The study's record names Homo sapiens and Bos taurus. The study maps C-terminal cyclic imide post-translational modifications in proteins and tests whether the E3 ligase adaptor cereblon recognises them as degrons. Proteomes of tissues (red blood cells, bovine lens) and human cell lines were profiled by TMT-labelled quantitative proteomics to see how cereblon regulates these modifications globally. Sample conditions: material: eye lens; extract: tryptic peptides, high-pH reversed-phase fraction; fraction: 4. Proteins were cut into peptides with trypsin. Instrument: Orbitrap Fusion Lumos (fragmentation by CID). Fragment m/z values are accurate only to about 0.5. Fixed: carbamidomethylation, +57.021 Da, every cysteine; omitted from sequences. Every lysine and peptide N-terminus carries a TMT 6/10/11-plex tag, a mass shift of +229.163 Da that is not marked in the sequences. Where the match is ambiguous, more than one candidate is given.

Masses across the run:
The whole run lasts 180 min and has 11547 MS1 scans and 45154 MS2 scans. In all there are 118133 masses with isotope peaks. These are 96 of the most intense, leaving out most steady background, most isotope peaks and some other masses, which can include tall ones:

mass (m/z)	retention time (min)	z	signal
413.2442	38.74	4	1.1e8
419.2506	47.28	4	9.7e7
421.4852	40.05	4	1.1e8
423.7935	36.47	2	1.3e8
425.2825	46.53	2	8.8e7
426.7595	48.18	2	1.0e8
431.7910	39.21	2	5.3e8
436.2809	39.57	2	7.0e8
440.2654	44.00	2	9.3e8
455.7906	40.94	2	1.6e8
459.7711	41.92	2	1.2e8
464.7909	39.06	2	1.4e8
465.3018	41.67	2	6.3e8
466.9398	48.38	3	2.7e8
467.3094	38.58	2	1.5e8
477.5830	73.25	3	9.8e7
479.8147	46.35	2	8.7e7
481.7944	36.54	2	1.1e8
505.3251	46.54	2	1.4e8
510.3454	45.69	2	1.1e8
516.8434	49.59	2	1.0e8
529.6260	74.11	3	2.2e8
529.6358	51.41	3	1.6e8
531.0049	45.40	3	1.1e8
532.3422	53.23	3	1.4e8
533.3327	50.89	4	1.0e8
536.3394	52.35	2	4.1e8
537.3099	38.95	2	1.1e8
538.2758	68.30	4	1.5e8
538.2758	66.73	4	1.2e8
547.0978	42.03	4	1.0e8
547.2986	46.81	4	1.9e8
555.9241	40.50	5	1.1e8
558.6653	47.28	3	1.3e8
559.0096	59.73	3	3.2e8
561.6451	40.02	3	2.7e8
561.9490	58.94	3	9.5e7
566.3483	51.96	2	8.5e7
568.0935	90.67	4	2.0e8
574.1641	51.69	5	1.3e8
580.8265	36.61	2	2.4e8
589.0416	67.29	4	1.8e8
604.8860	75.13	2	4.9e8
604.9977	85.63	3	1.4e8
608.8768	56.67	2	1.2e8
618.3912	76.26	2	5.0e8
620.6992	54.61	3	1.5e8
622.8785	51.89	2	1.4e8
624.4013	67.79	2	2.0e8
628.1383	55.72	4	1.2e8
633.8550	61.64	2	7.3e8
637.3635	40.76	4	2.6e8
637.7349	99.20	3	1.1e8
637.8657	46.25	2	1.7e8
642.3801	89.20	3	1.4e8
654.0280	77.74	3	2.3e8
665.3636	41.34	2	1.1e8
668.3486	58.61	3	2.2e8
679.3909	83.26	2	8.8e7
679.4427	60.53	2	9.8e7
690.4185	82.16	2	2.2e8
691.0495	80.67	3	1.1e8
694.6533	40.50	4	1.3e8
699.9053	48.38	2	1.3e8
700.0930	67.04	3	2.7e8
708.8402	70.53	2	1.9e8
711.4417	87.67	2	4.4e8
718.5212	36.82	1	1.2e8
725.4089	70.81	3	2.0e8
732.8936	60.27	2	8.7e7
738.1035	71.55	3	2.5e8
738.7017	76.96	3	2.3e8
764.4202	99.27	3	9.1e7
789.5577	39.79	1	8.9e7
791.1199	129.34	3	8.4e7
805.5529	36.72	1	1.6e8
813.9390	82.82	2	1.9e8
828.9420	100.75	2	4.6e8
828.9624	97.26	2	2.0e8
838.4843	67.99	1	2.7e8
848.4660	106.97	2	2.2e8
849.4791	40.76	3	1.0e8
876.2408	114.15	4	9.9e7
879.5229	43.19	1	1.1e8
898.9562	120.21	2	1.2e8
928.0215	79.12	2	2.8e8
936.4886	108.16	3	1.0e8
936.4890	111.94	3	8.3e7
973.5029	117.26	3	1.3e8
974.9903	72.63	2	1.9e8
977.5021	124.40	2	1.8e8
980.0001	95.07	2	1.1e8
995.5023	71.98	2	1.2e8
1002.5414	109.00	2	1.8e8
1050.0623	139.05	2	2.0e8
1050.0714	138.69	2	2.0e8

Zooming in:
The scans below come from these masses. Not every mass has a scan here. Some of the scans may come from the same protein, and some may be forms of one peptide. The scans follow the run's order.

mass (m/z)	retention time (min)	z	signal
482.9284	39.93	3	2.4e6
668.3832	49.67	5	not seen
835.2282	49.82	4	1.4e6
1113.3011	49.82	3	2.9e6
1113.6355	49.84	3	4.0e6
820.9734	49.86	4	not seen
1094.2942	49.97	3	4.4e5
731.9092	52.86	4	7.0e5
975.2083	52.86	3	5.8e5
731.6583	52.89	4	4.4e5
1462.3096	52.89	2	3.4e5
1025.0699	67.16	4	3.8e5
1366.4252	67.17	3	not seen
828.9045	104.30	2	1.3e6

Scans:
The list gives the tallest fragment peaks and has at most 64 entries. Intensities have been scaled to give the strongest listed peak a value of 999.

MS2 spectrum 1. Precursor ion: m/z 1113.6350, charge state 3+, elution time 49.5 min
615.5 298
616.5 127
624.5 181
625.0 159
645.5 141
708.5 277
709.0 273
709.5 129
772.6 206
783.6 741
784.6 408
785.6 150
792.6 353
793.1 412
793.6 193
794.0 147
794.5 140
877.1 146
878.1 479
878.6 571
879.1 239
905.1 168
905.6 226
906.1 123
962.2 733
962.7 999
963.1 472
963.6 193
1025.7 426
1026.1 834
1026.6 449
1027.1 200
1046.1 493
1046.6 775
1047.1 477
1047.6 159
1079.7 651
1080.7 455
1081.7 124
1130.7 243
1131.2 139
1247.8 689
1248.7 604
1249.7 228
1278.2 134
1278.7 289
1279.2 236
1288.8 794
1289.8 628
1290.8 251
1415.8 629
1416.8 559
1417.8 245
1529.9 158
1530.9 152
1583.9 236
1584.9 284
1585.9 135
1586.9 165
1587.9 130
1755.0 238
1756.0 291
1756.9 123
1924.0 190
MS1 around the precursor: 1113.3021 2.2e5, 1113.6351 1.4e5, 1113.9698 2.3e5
Labelled peaks: 615.5 [y4], 783.6 [y6 +PA], 1079.7 [y9 +PAQ], 1247.8 [y11 +PA], 624.5 [y11++], 1415.8 [y13 +PA], 708.5 [y13++], 1583.9 [y15 +PA], 792.6 [y15++], 905.1 [y18++ +GPA], 1025.7 [y21++ +PGS], 772.6 [b4], 1288.8 [b10], 1529.9 [b13 +PGS], 1586.9 [b14 +G], 1755.0 [b16 +PA], 878.1 [b16++], 962.2 [b18++ +PA], 1046.1 [b20++ +PA], 1278.2 [b25++], 784.6 [y6 M+1], 1080.7 [y9 M+1], 1248.7 [y11 M+1], 1289.8 [b10 M+1], 1416.8 [y13 M+1], 1530.9 [b13 M+1], 1584.9 [y15 M+1], 1587.9 [b14 M+1], 1756.0 [b16 M+1]
Proposed peptide: GKAGPPPGPAPGSGPAPAPAPAPAQPAPAAK isolated at M+1
Confidence in the match: favoured
Could also be: GKAGPPPGPAPGSGPAPAPAPAPAQ[Deamidated]PAPAAK (outside chance)
Protein: Beta-crystallin B1 (CRYBB1, P07318), if the peptide is right

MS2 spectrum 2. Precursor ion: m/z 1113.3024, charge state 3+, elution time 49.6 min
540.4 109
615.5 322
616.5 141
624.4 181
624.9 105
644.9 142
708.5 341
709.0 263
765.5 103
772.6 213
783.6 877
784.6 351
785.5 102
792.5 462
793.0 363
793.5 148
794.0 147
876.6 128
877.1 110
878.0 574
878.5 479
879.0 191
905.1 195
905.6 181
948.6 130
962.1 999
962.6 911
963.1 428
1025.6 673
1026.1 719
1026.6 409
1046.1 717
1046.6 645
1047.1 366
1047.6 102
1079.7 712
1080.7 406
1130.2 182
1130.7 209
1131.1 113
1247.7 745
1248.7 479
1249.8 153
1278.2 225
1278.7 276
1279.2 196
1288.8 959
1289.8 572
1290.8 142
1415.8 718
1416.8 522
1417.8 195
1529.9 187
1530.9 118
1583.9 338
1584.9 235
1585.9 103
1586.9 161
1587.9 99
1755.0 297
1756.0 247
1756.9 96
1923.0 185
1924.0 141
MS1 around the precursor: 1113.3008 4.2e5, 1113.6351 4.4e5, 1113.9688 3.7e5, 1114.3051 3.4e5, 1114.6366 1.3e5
Labelled peaks: 615.5 [y4], 783.6 [y6 +PA], 1079.7 [y9 +PAQ], 540.4 [y9++], 1247.7 [y11 +PA], 624.4 [y11++], 1415.8 [y13 +PA], 708.5 [y13++], 1583.9 [y15 +PA], 792.5 [y15++], 876.6 [y17++ +PA], 905.1 [y18++ +G], 1025.6 [y21++ +PGS], 772.6 [b4], 1288.8 [b10], 644.9 [b10++], 1529.9 [b13 +PGS], 1586.9 [b14 +G], 1755.0 [b16 +PA], 878.0 [b16++], 1923.0 [b18 +PA], 962.1 [b18++], 1046.1 [b20++ +PA], 1130.2 [b22++ +PA], 1278.7 [b25++ +PAQ], 765.5 [y6-H2O or b13++], 948.6 [y19++ or b6-H2O], 784.6 [y6 M+1], 1080.7 [y9 M+1], 1248.7 [y11 M+1], 1289.8 [b10 M+1], 1416.8 [y13 M+1], 1530.9 [b13 M+1], 1584.9 [y15 M+1], 1587.9 [b14 M+1], 1756.0 [b16 M+1], 1924.0 [b18 M+1]
Proposed peptide: GKAGPPPGPAPGSGPAPAPAPAPAQPAPAAK
Confidence in the match: probable
Could also be: n/a
Protein: Beta-crystallin B1 (CRYBB1, P07318)

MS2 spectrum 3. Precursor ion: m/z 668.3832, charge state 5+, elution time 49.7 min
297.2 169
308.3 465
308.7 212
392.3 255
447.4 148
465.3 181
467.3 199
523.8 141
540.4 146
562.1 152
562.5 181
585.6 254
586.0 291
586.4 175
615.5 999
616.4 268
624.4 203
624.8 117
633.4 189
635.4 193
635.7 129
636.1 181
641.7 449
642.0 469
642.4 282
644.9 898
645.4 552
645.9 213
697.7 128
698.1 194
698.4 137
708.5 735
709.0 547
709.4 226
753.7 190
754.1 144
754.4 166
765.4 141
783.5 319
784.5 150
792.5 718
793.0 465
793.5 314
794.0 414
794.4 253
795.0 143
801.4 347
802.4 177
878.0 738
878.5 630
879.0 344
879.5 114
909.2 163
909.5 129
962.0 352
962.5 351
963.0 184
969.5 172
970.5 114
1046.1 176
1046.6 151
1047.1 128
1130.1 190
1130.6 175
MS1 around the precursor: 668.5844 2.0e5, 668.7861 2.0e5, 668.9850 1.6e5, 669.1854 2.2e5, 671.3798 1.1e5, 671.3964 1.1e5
Same neutral mass as scan 2, in a different charge state and at about the same time. Recurring here: scan 2's b20++, b22++, y4, y6, y9++, y11++, y13++ and y15++.
Labelled peaks: 447.4 [y2 +AK], 615.5 [y4 +PA], 308.3 [y4++], 783.5 [y6 +PA], 392.3 [y6++], 540.4 [y9++ +PAQ], 624.4 [y11++ +PA], 708.5 [y13++ +PA], 792.5 [y15++ +PA], 644.9 [b10++], 878.0 [b16++], 962.0 [b18++ +PA], 1046.1 [b20++ +PA], 1130.1 [b22++ +PA], 698.4 [b3-NH3], 765.4 [b13++ or y6-H2O], 784.5 [y6 M+1]
Proposed peptide: GKAGPPPGPAPGSGPAPAPAPAPAQPAPAAK
Confidence in the match: probable
Could also be: n/a
Protein: Beta-crystallin B1 (CRYBB1, P07318)

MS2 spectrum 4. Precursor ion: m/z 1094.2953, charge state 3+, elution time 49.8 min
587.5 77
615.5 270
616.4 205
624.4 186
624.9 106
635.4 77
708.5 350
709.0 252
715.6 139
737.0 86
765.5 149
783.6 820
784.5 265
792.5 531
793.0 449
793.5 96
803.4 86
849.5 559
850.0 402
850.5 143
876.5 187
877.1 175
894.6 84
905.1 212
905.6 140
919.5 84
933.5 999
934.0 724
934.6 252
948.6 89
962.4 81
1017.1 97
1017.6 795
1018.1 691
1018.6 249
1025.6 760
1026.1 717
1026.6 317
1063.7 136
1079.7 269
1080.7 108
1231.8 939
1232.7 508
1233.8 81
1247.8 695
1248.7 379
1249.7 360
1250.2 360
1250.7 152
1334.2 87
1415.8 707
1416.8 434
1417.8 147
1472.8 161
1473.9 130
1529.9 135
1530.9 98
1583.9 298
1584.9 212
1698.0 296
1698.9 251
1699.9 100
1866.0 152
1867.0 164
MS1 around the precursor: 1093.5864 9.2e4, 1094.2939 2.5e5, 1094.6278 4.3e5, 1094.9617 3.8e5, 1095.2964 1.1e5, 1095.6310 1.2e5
Relative to scan 3, the neutral mass is about 57.02 Da lighter. The peaks in common include scan 3's y4, y6, y11++, y13++ and y15++. Moved by the same mass, divided by the ion's charge: scan 3's b16++ to 849.5 (b15++ here), b18++ to 933.5 (b17++ here), b20++ to 1017.6 (b19++ here).
Labelled peaks: 615.5 [y4], 783.6 [y6 +PA], 1079.7 [y9 +PAQ], 1247.8 [y11 +PA], 624.4 [y11++], 1415.8 [y13 +PA], 708.5 [y13++], 1583.9 [y15 +PA], 792.5 [y15++], 876.5 [y17++ +PA], 905.1 [y18++ +G], 948.6 [y19++ +S], 1025.6 [y21++ +PG], 587.5 [b1 +K], 715.6 [b3 +AG], 1063.7 [b7], 1231.8 [b9 +PA], 1472.8 [b12 +PGS], 737.0 [b12++], 1529.9 [b13 +G], 1698.0 [b15 +PA], 849.5 [b15++], 1866.0 [b17 +PA], 933.5 [b17++], 1017.6 [b19++ +PA], 1250.2 [b24++], 1334.2 [b26++ +PA], 894.6 [y7-NH3], 765.5 [y6-H2O or b13++], 784.5 [y6 M+1], 1080.7 [y9 M+1], 1232.7 [b9 M+1], 1248.7 [y11 M+1], 1416.8 [y13 M+1], 1473.9 [b12 M+1], 1530.9 [b13 M+1], 1584.9 [y15 M+1], 1698.9 [b15 M+1], 1867.0 [b17 M+1]
Proposed peptide: KAGPPPGPAPGSGPAPAPAPAPAQPAPAAK
Confidence in the match: probable
Could also be: n/a
Protein: Beta-crystallin B1 (CRYBB1, P07318)

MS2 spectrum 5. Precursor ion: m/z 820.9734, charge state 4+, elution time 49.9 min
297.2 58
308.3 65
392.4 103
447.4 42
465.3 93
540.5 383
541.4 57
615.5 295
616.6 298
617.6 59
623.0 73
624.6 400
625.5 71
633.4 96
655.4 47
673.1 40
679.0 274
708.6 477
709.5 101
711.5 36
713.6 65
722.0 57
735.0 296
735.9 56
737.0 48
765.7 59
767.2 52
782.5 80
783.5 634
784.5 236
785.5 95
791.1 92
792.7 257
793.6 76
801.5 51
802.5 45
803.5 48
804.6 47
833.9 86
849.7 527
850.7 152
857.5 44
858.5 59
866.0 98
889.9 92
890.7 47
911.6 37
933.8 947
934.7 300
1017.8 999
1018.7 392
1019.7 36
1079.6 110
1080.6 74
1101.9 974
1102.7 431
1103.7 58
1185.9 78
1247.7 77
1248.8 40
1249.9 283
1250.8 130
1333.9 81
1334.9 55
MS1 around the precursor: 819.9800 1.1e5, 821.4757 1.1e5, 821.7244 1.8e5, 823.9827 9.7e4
The same neutral mass as scan 4, in a different charge state and at about the same time. Shared peaks include scan 4's b26++, y4, y6, y9, y11, y11++, y13++ and y15++.
Labelled peaks: 447.4 [y2 +AK], 615.5 [y4 +PA], 308.3 [y4++], 783.5 [y6 +PA], 392.4 [y6++], 911.6 [y7 +Q], 1079.6 [y9 +PA], 540.5 [y9++], 1247.7 [y11 +PA], 624.6 [y11++], 708.6 [y13++ +PA], 792.7 [y15++ +PA], 616.6 [b9++], 849.7 [b15++], 933.8 [b17++ +PA], 1017.8 [b19++ +PA], 1101.9 [b21++ +PA], 1185.9 [b23++ +PA], 1249.9 [b24++ +Q], 1333.9 [b26++ +PA], 784.5 [y6 M+1], 1080.6 [y9 M+1], 1248.8 [y11 M+1]
Proposed peptide: KAGPPPGPAPGSGPAPAPAPAPAQPAPAAK
Confidence in the match: probable
Could also be: n/a
Protein: Beta-crystallin B1 (CRYBB1, P07318)

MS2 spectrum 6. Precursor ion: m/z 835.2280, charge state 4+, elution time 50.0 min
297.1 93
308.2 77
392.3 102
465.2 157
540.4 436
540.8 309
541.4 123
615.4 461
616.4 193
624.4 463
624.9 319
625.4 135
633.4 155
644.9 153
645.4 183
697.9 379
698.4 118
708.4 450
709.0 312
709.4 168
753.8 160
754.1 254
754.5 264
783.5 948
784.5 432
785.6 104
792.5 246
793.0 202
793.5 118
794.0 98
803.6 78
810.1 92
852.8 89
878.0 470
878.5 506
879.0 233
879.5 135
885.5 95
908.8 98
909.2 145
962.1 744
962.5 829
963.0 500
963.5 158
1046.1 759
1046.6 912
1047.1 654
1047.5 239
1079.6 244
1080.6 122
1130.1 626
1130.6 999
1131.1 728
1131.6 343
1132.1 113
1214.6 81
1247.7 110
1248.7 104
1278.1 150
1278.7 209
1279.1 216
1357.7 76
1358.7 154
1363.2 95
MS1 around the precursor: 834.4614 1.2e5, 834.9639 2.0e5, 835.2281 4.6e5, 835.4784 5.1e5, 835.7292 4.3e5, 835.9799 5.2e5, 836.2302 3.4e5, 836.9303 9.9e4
The same neutral mass as scan 2, in a different charge state and at about the same time. Recurring here: scan 2's y4, y6, y9, y9++, y11, y11++, y13++ and y15++.
Labelled peaks: 615.4 [y4], 308.2 [y4++], 783.5 [y6 +PA], 392.3 [y6++], 1079.6 [y9 +PAQ], 540.4 [y9++], 1247.7 [y11 +PA], 624.4 [y11++], 708.4 [y13++ +PA], 792.5 [y15++ +PA], 644.9 [b10++], 878.0 [b16++], 962.5 [b18++ +PA], 1046.1 [b20++ +PA], 1130.6 [b22++ +PA], 1214.6 [b24++ +PA], 1278.7 [b25++ +Q], 698.4 [b3-NH3], 754.5 [b4-H2O], 1357.7 [a11], 784.5 [y6 M+1], 1080.6 [y9 M+1], 1248.7 [y11 M+1]
Proposed peptide: GKAGPPPGPAPGSGPAPAPAPAPAQPAPAAK
Confidence in the match: probable
Could also be: n/a
Protein: Beta-crystallin B1 (CRYBB1, P07318)

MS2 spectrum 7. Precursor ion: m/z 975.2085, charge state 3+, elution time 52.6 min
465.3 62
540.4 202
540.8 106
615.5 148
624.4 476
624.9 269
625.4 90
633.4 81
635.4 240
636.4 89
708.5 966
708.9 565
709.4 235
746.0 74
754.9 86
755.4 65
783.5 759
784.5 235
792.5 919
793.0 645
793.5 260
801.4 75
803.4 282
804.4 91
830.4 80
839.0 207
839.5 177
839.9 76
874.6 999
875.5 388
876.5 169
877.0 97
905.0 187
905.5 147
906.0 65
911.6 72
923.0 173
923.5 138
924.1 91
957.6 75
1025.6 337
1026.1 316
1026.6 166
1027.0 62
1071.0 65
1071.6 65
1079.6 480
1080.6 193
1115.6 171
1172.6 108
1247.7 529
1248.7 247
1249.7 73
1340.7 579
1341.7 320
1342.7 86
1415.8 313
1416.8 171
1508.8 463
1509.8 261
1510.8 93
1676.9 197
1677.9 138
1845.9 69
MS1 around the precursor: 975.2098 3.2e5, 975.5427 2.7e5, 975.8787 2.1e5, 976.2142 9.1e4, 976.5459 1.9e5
Relative to scan 4, this peptide measures about 357.26 Da lighter. The peaks in common include that scan's y11, y11++, y13, y13++, y15++, y17++, y18++ and y21++. Shifted by that mass: scan 4's b9 to 874.6 (b8 here), b12 to 1115.6 (b11 here), b13 to 1172.6 (b12 here), b15 to 1340.7 (b14 here), b17 to 1508.8 (b16 here).
Labelled peaks: 615.5 [y4], 783.5 [y6 +PA], 911.6 [y7 +Q], 1079.6 [y9 +PA], 540.4 [y9++], 1247.7 [y11 +PA], 624.4 [y11++], 1415.8 [y13 +PA], 708.5 [y13++], 792.5 [y15++ +PA], 877.0 [y17++ +PA], 905.0 [y18++ +G], 1025.6 [y21++ +PGS], 874.6 [b8], 1115.6 [b11 +PGS], 1172.6 [b12 +G], 635.4 [b13++ +P], 1340.7 [b14 +A], 1508.8 [b16 +PA], 754.9 [b16++], 1676.9 [b18 +PA], 839.0 [b18++], 923.0 [b20++ +PA], 1071.0 [b23++ +PAQ], 746.0 [b16-H2O++], 803.4 [b7 or b17++], 784.5 [y6 M+1], 875.5 [b8 M+1], 1080.6 [y9 M+1], 1248.7 [y11 M+1], 1341.7 [b14 M+1], 1416.8 [y13 M+1], 1509.8 [b16 M+1], 1677.9 [b18 M+1]
Proposed peptide: AGPPPGPAPGSGPAPAPAPAPAQPAPAAK
Confidence in the match: probable
Could also be: n/a
Protein: Beta-crystallin B1 (CRYBB1, P07318)

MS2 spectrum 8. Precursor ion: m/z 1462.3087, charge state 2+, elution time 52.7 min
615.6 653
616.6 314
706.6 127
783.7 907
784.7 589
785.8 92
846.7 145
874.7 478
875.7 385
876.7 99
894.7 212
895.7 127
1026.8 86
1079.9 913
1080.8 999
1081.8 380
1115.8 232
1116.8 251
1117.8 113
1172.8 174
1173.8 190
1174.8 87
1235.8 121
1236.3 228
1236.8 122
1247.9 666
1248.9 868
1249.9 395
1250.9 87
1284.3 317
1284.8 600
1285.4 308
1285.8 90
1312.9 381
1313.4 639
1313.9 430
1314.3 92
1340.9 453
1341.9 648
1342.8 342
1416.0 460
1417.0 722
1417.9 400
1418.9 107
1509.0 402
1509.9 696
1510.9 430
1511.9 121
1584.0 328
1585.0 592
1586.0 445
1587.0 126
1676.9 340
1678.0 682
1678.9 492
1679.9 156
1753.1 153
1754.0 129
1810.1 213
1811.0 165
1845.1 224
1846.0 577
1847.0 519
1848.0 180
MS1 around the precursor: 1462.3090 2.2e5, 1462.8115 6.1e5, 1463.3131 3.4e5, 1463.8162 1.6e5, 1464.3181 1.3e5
The same neutral mass as scan 7, in a different charge state and at about the same time. Shared peaks include that scan's b14, b16, b18, y4, y6, y9, y11 and y13.
Labelled peaks: 615.6 [y4], 783.7 [y6 +PA], 1079.9 [y9 +PAQ], 1247.9 [y11 +PA], 1416.0 [y13 +PA], 1584.0 [y15 +PA], 706.6 [b6], 874.7 [b8 +PA], 1115.8 [b11 +PGS], 1172.8 [b12 +G], 1340.9 [b14 +PA], 1509.0 [b16 +PA], 1676.9 [b18 +PA], 1845.1 [b20 +PA], 894.7 [y7-NH3], 846.7 [a8], 616.6 [y4 M+1], 784.7 [y6 M+1], 895.7 [y7-NH3 M+1]
Proposed peptide: AGPPPGPAPGSGPAPAPAPAPAQPAPAAK
Confidence in the match: probable
Could also be: n/a
Protein: Beta-crystallin B1 (CRYBB1, P07318)

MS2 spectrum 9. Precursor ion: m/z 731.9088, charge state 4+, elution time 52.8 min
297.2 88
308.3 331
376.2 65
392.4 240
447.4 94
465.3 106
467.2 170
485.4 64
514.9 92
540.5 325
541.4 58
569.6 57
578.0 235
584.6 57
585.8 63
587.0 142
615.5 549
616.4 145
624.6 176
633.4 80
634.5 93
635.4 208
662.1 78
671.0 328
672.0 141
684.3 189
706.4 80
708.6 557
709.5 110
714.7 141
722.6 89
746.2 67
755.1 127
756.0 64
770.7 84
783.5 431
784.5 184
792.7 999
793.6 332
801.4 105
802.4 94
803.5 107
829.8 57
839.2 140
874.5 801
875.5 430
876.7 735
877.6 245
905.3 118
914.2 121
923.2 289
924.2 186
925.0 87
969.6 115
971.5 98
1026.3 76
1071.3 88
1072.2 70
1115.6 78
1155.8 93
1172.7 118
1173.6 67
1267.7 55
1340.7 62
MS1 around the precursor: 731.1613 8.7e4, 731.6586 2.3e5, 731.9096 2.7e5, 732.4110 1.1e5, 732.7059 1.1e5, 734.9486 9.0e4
Labelled peaks: 376.2 [y1 +K], 447.4 [y2 +A], 615.5 [y4 +PA], 308.3 [y4++], 783.5 [y6 +PA], 392.4 [y6++], 540.5 [y9++ +PAQ], 624.6 [y11++ +PA], 708.6 [y13++ +PA], 792.7 [y15++ +PA], 876.7 [y17++ +PA], 905.3 [y18++ +G], 706.4 [b6], 874.5 [b8 +PA], 1115.6 [b11 +PGS], 1172.7 [b12 +G], 587.0 [b12++], 1340.7 [b14 +PA], 671.0 [b14++], 755.1 [b16++ +PA], 839.2 [b18++ +PA], 923.2 [b20++ +PA], 1071.3 [b23++ +PAQ], 662.1 [b14-H2O++], 746.2 [b16-H2O++], 914.2 [b20-H2O++], 803.5 [b7 or b17++], 971.5 [b9 or b21++], 616.4 [y4 M+1], 784.5 [y6 M+1], 875.5 [b8 M+1], 1173.6 [b12 M+1]
Proposed peptide: AGPPPGPAPGSGPAPAPAPAPAQPAPAAK isolated at M+1
Confidence in the match: probable
Could also be: n/a
Protein: Beta-crystallin B1 (CRYBB1, P07318)

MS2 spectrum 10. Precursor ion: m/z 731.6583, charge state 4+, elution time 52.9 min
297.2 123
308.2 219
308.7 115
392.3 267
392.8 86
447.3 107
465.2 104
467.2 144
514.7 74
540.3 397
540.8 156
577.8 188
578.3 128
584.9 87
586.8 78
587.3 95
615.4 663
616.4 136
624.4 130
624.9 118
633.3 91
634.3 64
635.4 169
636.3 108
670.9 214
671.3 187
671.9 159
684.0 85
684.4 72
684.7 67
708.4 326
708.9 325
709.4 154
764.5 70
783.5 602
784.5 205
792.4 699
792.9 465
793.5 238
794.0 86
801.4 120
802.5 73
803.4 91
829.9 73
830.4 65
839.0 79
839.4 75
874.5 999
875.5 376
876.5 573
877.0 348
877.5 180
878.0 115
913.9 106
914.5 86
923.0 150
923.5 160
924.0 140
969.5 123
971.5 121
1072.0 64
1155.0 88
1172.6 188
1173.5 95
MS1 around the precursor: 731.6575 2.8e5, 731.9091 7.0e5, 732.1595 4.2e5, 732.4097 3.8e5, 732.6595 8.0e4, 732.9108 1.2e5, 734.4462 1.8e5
The same neutral mass as scan 7, in a different charge state and at about the same time. Recurring here: scan 7's b18++, b20++, y4, y6, y9++, y11++, y13++ and y15++.
Labelled peaks: 447.3 [y2 +AK], 615.4 [y4 +PA], 308.2 [y4++], 783.5 [y6 +PA], 392.3 [y6++], 540.3 [y9++ +PAQ], 624.4 [y11++ +PA], 708.4 [y13++ +PA], 792.4 [y15++ +PA], 876.5 [y17++ +PA], 874.5 [b8], 1172.6 [b12], 670.9 [b14++ +PA], 839.0 [b18++], 923.5 [b20++ +PA], 1155.0 [b25++], 829.9 [b18-H2O++], 803.4 [b7 or b17++], 971.5 [b9 or b21++], 616.4 [y4 M+1], 784.5 [y6 M+1], 875.5 [b8 M+1], 1173.5 [b12 M+1]
Proposed peptide: AGPPPGPAPGSGPAPAPAPAPAQPAPAAK
Confidence in the match: probable
Could also be: n/a
Protein: Beta-crystallin B1 (CRYBB1, P07318)

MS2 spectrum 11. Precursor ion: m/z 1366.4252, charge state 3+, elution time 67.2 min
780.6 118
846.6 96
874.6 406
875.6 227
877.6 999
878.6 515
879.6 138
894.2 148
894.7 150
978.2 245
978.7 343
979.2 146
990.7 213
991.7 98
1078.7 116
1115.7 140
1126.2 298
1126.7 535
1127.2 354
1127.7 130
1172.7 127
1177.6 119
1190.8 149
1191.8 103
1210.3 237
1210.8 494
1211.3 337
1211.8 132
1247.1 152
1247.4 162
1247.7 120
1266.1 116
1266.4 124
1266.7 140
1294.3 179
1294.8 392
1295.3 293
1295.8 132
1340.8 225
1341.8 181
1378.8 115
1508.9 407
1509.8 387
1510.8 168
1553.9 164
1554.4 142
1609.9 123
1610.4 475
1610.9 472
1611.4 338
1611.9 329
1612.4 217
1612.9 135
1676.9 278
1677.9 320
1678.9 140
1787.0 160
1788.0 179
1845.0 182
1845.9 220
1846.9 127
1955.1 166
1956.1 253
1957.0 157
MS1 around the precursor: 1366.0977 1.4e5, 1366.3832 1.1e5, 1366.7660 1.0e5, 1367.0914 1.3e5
Labelled peaks: 780.6 [y5], 877.6 [y6 +P], 990.7 [y7 +L], 1190.8 [y9 +AE], 1787.0 [y13], 894.2 [y13++], 1955.1 [y15 +PA], 978.2 [y15++], 1126.7 [y18++ +PAQ[Deamidated]], 1210.8 [y20++ +PA], 1294.8 [y22++ +PA], 1378.8 [y24++ +PA], 1247.4 [y36+++], 874.6 [b8], 1115.7 [b11 +PGS], 1340.8 [b14 +GPA], 1508.9 [b16 +PA], 1676.9 [b18 +PA], 1845.0 [b20 +PA], 1553.9 [b31++], 1610.4 [b32++ +L], 846.6 [a8], 1172.7 [b12 or y9-H2O], 1266.4 [b28-H2O++ or y37+++], 875.6 [b8 M+1], 878.6 [y6 M+1], 991.7 [y7 M+1], 1191.8 [y9 M+1], 1341.8 [b14 M+1], 1509.8 [b16 M+1], 1677.9 [b18 M+1], 1788.0 [y13 M+1], 1845.9 [b20 M+1]
Proposed peptide: AGPPPGPAPGSGPAPAPAPAPAQ[Deamidated]PAPAAKAELPPGSYK isolated at M+1
Confidence in the match: probable
Could also be: n/a
Protein: Beta-crystallin B1 (CRYBB1, P07318)

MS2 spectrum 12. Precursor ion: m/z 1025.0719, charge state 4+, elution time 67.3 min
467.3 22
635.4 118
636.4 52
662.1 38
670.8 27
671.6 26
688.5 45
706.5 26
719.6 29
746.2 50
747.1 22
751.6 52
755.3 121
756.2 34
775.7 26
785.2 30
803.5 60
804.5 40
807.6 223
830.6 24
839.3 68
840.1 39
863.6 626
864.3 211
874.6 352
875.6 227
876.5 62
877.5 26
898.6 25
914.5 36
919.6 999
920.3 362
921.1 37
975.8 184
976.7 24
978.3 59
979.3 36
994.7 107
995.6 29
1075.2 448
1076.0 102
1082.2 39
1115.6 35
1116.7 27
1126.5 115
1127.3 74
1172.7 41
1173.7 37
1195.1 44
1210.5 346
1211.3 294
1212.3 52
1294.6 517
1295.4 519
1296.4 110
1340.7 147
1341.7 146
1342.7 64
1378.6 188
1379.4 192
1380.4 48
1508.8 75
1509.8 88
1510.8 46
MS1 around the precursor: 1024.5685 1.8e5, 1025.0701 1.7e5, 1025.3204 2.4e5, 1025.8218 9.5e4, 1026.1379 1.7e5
Labelled peaks: 1126.5 [y18++], 1210.5 [y20++ +PA], 1294.6 [y22++ +PA], 863.6 [y22+++], 1378.6 [y24++ +PA], 919.6 [y24+++], 706.5 [b6], 803.5 [b7 +P], 874.6 [b8 +A], 1115.6 [b11 +PGS], 635.4 [b13++ +GP], 1340.7 [b14 +A], 1508.8 [b16 +PA], 804.5 [b7 M+1], 875.6 [b8 M+1], 1116.7 [b11 M+1], 1341.7 [b14 M+1]
Proposed peptide: AGPPPGPAPGSGPAPAPAPAPAQPAPAAKAELPPGSYK isolated at M+2
Confidence in the match: probable
Could also be: AGPPPGPAPGSGPAPAPAPAPAQ[Deamidated]PAPAAKAELPPGSYK isolated at M+1 (outside chance)
Protein: Beta-crystallin B1 (CRYBB1, P07318)

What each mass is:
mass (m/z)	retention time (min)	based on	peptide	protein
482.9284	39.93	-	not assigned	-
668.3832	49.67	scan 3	GKAGPPPGPAPGSGPAPAPAPAPAQPAPAAK	CRYBB1
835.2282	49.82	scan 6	GKAGPPPGPAPGSGPAPAPAPAPAQPAPAAK	CRYBB1
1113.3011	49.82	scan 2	GKAGPPPGPAPGSGPAPAPAPAPAQPAPAAK	CRYBB1
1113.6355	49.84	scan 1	GKAGPPPGPAPGSGPAPAPAPAPAQPAPAAK isolated at M+1 (uncertain)	CRYBB1, if the peptide is right
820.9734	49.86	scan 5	KAGPPPGPAPGSGPAPAPAPAPAQPAPAAK	CRYBB1
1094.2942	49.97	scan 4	KAGPPPGPAPGSGPAPAPAPAPAQPAPAAK	CRYBB1
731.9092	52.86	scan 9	AGPPPGPAPGSGPAPAPAPAPAQPAPAAK isolated at M+1	CRYBB1
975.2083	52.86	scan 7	AGPPPGPAPGSGPAPAPAPAPAQPAPAAK	CRYBB1
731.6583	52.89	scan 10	AGPPPGPAPGSGPAPAPAPAPAQPAPAAK	CRYBB1
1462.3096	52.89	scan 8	AGPPPGPAPGSGPAPAPAPAPAQPAPAAK	CRYBB1
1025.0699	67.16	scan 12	AGPPPGPAPGSGPAPAPAPAPAQPAPAAKAELPPGSYK isolated at M+2	CRYBB1
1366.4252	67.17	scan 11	AGPPPGPAPGSGPAPAPAPAPAQ[Deamidated]PAPAAKAELPPGSYK isolated at M+1	CRYBB1
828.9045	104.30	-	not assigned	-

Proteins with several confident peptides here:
- Scans 2, 3, 4, 5, 6, 7, 8, 9, 10, 11 and 12: 4 peptides of Beta-crystallin B1 (CRYBB1, P07318). These scans cover residues 22-61 of its 253 residues. Scan 1 may belong here too.